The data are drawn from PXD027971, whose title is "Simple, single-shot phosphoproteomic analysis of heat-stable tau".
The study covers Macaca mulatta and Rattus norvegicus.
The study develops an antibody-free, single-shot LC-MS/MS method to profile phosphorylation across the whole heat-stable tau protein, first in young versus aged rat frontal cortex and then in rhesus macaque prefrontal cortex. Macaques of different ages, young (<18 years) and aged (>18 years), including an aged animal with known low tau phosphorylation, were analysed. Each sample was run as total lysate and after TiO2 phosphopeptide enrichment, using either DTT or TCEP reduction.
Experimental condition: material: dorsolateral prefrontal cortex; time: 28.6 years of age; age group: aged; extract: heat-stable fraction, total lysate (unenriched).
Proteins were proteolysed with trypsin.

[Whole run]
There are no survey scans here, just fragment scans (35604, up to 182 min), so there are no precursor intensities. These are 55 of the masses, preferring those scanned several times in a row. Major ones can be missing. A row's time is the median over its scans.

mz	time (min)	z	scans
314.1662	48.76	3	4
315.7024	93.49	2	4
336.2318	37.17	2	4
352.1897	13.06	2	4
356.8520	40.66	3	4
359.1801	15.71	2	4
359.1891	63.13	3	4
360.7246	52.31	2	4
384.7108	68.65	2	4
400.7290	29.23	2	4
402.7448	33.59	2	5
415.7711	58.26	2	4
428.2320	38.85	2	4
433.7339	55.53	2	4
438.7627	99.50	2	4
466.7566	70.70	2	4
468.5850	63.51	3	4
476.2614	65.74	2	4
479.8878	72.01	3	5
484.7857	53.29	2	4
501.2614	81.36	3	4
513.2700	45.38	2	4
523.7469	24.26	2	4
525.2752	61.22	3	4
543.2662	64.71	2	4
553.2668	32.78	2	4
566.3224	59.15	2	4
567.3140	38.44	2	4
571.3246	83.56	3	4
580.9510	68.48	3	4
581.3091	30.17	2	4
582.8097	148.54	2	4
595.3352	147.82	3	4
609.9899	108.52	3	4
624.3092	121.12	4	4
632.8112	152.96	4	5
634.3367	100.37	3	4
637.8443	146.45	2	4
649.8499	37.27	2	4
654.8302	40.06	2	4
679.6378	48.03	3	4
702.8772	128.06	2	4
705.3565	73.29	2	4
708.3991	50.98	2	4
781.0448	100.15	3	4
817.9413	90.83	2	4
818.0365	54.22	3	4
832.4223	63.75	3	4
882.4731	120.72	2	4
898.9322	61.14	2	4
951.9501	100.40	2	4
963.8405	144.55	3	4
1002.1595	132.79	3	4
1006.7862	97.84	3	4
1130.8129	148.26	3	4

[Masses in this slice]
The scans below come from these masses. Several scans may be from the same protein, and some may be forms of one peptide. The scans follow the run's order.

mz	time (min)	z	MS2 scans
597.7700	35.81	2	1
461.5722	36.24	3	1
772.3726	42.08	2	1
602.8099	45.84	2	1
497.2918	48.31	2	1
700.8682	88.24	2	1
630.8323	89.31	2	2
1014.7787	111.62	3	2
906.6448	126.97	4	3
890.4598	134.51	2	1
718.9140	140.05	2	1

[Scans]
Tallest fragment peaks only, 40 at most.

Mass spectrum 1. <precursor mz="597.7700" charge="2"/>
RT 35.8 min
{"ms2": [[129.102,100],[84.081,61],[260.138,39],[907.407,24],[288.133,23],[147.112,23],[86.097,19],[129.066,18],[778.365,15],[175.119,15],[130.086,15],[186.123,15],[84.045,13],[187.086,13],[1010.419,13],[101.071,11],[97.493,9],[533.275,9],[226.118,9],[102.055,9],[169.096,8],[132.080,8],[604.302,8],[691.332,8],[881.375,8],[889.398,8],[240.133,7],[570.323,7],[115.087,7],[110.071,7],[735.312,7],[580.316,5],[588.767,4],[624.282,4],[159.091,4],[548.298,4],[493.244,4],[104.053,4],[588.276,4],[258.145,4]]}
Fragment assignments: 147.112 is y1; 604.302 is y6; 691.332 is y7; 778.365 is y8; 907.407 is y9; 288.133 is b2; 129.102 is y1-H2O; 130.086 is y1-NH3; 889.398 is y9-H2O; 260.138 is a2; 588.767 is parent-H2O^2; 84.045 is imm E-H2O; 84.081 is imm K-NH3; 102.055 is imm E; 159.091 is imm W
Peptide: TWESSGATNNK, strong, 90%
From: Ankyrin-3 (EGK_19834, G7N2F0)

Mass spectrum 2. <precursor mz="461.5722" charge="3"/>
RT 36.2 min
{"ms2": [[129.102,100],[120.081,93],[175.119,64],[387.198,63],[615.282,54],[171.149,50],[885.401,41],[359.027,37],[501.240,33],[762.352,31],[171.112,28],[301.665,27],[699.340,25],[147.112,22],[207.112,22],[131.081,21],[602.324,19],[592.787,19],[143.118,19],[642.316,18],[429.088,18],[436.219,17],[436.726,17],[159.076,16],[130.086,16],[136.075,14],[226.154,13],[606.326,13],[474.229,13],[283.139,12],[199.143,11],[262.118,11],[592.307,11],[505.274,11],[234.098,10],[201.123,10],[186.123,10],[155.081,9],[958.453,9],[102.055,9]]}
Fragment assignments: 175.119 is y1; 387.198 is y3; 474.229 is y4; 642.316 is y6; 699.340 is y7; 885.401 is y9; 592.787 is y12^2; 199.143 is b2; 171.149 is a2; 102.055 is imm E
Peptide: VVNGKGEGPASPDR, very strong, 99%
From: Neuronal cell adhesion molecule (NRCAM, F6V7H4)

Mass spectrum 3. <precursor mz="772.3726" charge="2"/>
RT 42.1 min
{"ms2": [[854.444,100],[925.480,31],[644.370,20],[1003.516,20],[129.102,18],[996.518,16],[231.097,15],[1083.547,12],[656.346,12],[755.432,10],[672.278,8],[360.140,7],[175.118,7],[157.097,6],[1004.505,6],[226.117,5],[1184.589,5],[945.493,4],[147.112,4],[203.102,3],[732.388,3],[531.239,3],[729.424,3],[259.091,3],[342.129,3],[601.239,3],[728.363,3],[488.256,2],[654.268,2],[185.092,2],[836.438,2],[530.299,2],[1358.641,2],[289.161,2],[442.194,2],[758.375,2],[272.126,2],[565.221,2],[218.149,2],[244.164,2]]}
Fragment assignments: 175.118 is y1; 289.161 is y3; 488.256 is y6; 656.346 is y8; 854.444 is y10; 925.480 is y11; 996.518 is y12; 1083.547 is y13; 1184.589 is y14; 231.097 is b2; 360.140 is b3; 836.438 is y10-H2O; 342.129 is b3-H2O; 601.239 is b6-H2O; 672.278 is b7-H2O; 203.102 is a2; 226.117 is internal PAG; 259.091 is internal EE
Peptide: TEETSAAPTPAGAAGGR, very strong, 99%
From: Mitochondrial antiviral-signaling protein (MAVS, H9FXM3)

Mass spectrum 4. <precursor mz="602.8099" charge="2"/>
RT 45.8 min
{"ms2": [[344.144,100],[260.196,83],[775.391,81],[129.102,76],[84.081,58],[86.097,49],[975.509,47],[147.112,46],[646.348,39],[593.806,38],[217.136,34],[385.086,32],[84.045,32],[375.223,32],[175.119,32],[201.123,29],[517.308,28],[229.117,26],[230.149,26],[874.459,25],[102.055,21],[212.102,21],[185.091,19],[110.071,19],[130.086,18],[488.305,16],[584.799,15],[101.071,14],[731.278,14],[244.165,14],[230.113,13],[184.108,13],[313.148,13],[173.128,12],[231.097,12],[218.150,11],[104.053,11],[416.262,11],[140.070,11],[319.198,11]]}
Fragment assignments: 175.119 is y1; 416.262 is y4; 517.308 is y5; 646.348 is y6; 775.391 is y7; 874.459 is y8; 975.509 is y9; 230.113 is b2; 212.102 is b2-H2O; 313.148 is b3-H2O; 101.071 is a1; 593.806 is parent-H2O^2; 84.045 is imm E-H2O; 102.055 is imm E
Peptide: QTTVEETAVAR, very strong, 99%
From: Ankyrin-3 (EGK_19834, G7N2F0)

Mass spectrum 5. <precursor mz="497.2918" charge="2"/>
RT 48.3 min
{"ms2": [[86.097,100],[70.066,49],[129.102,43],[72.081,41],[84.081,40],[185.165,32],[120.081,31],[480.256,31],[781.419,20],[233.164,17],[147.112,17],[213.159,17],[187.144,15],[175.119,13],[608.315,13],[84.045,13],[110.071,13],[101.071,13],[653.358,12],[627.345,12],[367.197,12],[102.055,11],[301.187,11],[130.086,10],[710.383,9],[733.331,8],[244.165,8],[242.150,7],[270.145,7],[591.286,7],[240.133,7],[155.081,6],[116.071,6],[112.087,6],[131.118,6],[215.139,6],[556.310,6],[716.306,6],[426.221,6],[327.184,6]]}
Fragment assignments: 147.112 is y1; 301.187 is y3; 556.310 is y6; 653.358 is y7; 327.184 is y7^2; 710.383 is y8; 781.419 is y9; 213.159 is b2; 129.102 is y1-H2O; 130.086 is y1-NH3; 270.145 is y6-NH3^2; 185.165 is a2; 155.081 is internal GP; 242.150 is internal LAG; 70.066 is imm P; 72.081 is imm V; 84.081 is imm K-NH3; 86.097 is imm L/I
Peptide: VLAGPPASPGK, very strong, 99%
From: NHS like 3 (NHSL3, A0A5F7ZT85)

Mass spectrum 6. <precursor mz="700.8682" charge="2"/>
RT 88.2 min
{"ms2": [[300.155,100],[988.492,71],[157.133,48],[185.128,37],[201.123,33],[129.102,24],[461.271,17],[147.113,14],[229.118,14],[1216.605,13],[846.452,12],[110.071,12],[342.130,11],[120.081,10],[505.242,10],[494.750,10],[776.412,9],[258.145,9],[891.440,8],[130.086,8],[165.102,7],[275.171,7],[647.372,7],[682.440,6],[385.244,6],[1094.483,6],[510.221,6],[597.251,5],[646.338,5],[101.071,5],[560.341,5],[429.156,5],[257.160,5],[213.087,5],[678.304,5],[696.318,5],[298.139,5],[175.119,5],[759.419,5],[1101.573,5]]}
Fragment assignments: 147.113 is y1; 275.171 is y2; 461.271 is y4; 560.341 is y5; 647.372 is y6; 776.412 is y7; 891.440 is y8; 988.492 is y9; 494.750 is y9^2; 1101.573 is y10; 1216.605 is y11; 185.128 is b2; 300.155 is b3; 129.102 is y1-H2O; 130.086 is y1-NH3; 257.160 is y2-H2O; 258.145 is y2-NH3; 157.133 is a2; 201.123 is internal ID-CO; 213.087 is internal PD; 229.118 is internal ID; 342.130 is internal PDE; 101.071 is imm Q
Peptide: AIDLPDESVSVQK, very strong, 99%
From: Ankyrin-3 (EGK_19834, G7N2F0)

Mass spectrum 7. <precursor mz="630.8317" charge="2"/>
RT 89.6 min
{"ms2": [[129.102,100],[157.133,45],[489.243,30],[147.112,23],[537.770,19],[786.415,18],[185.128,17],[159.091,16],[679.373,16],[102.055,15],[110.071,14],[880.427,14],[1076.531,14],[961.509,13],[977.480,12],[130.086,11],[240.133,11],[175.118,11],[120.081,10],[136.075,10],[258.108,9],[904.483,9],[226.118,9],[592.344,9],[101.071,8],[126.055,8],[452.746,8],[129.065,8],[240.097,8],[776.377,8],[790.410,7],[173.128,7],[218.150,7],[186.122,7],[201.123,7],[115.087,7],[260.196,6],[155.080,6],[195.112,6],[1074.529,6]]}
Fragment assignments: 147.112 is y1; 260.196 is y2; 592.344 is y5; 679.373 is y6; 904.483 is y8; 452.746 is y8^2; 961.509 is y9; 1076.531 is y10; 185.128 is b2; 129.102 is y1-H2O; 130.086 is y1-NH3; 790.410 is y7-NH3; 157.133 is a2; 101.071 is imm Q; 120.081 is imm F
Peptide: ALDGPQSGFQLK, very strong, 99%
From: Ankyrin-3 (EGK_19834, G7N2F0)

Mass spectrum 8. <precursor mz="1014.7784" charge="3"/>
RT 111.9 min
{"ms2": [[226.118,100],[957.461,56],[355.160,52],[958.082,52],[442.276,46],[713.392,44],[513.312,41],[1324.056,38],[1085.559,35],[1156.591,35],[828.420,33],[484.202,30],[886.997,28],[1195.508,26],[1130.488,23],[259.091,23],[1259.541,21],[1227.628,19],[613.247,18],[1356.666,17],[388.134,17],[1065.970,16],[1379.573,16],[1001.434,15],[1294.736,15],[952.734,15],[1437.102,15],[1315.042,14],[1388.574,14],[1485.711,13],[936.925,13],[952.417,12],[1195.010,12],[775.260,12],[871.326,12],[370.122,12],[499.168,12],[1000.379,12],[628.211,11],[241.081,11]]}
Fragment assignments: 442.276 is y4; 513.312 is y5; 713.392 is y7; 828.420 is y8; 957.461 is y9; 1085.559 is y10; 1156.591 is y11; 1227.628 is y12; 1356.666 is y13; 1485.711 is y14; 936.925 is y17^2; 1001.434 is y18^2; 1065.970 is y19^2; 1130.488 is y20^2; 1195.010 is y21^2; 1259.541 is y22^2; 1324.056 is y23^2; 1315.042 is y23-H2O^2; 1379.573 is y24-NH3^2; 226.118 is internal PQ; 241.081 is internal EE-H2O; 259.091 is internal EE; 355.160 is internal PQE; 370.122 is internal EEE-H2O; 388.134 is internal EEE; 484.202 is internal PQEE; 613.247 is internal PQEEE; 1195.508 is y21^2 M+1
Peptide: GLPQEEEEEEEEEEEAAKEDAEAPGIR, very strong, 99%
From: Heparin binding growth factor (HDGF, H9EWD6)

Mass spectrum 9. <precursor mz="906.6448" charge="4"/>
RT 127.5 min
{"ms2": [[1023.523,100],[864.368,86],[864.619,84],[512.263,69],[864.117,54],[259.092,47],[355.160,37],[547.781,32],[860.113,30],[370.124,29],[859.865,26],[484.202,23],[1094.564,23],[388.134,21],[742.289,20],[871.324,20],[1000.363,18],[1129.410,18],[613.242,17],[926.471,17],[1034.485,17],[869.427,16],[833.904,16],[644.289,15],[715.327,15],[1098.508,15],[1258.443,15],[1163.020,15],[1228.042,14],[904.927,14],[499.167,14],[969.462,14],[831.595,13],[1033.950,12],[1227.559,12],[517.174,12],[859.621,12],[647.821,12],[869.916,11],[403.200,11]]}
Relative to scan 8, this peptide measures about 581.24 Da heavier. Shifted by that mass, divided by the ion's charge: that scan's y4 to 1023.523 (y9 here), y5 to 1094.564 (y10 here), y17^2 to 1227.559 (y22^2 here).
Fragment assignments: 926.471 is y8; 1023.523 is y9; 512.263 is y9^2; 1094.564 is y10; 547.781 is y10^2; 647.821 is y12^2; 833.904 is y15^2; 869.427 is y16^2; 969.462 is y18^2; 1098.508 is y20^2; 1163.020 is y21^2; 1227.559 is y22^2; 864.117 is y30^4; 355.160 is internal PQE; 370.124 is internal EEE-H2O; 388.134 is internal EEE; 484.202 is internal PQEE; 517.174 is internal EEEE; 613.242 is internal PQEEE; 742.289 is internal PQEEEE; 864.368 is y30^4 M+1; 864.619 is y30^4 M+2
Peptide: GLPQEEEEEEEEEEEAAKEDAEAPGIRDHESL, strong, 90%
From: Heparin binding growth factor (HDGF, H9EWD6)

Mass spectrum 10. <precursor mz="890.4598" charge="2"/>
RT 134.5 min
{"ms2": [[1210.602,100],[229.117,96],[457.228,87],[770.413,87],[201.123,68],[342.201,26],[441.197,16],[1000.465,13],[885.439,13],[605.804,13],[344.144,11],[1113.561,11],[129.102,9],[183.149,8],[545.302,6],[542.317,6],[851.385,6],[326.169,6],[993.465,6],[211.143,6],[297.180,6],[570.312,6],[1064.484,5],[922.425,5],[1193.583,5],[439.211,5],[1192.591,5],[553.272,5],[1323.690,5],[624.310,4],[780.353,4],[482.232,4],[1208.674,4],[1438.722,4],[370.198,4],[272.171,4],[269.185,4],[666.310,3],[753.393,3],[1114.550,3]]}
Fragment assignments: none made
Peptide: unidentified

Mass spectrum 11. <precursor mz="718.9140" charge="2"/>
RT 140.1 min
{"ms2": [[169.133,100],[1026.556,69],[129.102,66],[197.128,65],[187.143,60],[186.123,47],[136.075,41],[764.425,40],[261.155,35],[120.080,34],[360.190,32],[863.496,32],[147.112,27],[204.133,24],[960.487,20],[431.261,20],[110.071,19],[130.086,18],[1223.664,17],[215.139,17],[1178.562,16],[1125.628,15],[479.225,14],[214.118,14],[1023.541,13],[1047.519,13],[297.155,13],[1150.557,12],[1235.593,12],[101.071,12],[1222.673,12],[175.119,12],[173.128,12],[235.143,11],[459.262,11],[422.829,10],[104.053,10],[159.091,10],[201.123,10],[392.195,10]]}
Fragment assignments: 147.112 is y1; 204.133 is y2; 431.261 is y4; 764.425 is y7; 863.496 is y8; 1026.556 is y9; 1125.628 is y10; 1222.673 is y11; 215.139 is b2; 129.102 is y1-H2O; 130.086 is y1-NH3; 186.123 is y2-H2O; 197.128 is b2-H2O; 187.143 is a2; 360.190 is internal PVY; 101.071 is imm Q; 120.080 is imm F; 136.075 is imm Y
Peptide: TLPVYVSFVQVGK, very strong, 99%
From: Ankyrin-3 (EGK_19834, G7N2F0)
Apparently also in the isolation window: FLREWVESMGGK [z=2] - 261.155 is y3; 392.195 is y4; 479.225 is y5; 960.487 is b7; 1047.519 is b8; 1178.562 is b9

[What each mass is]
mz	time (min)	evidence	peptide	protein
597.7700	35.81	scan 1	TWESSGATNNK	Ankyrin-3 (G7N2F0)
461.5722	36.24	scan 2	VVNGKGEGPASPDR	NRCAM
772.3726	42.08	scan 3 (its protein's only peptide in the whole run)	TEETSAAPTPAGAAGGR	MAVS (rests on one peptide)
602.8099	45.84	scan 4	QTTVEETAVAR	Ankyrin-3 (G7N2F0)
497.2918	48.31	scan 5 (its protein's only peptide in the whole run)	VLAGPPASPGK	NHSL3 (rests on one peptide)
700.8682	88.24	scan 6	AIDLPDESVSVQK	Ankyrin-3 (G7N2F0)
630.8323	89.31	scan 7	ALDGPQSGFQLK	Ankyrin-3 (G7N2F0)
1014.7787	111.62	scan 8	GLPQEEEEEEEEEEEAAKEDAEAPGIR	HDGF
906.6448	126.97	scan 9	GLPQEEEEEEEEEEEAAKEDAEAPGIRDHESL	HDGF
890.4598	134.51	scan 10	not assigned	-
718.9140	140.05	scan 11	TLPVYVSFVQVGK	Ankyrin-3 (G7N2F0)

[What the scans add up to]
- Scans 1, 4, 6, 7 and 11: 5 peptides of Ankyrin-3 (EGK_19834, G7N2F0). These scans cover residues 2700-2711, 2770-2782, 2854-2864, 3091-3103 and 3220-3230 of its 4376 residues.
- Scans 8 and 9: 2 peptides of Heparin binding growth factor (HDGF, H9EWD6). These scans cover residues 209-240 of its 240 residues.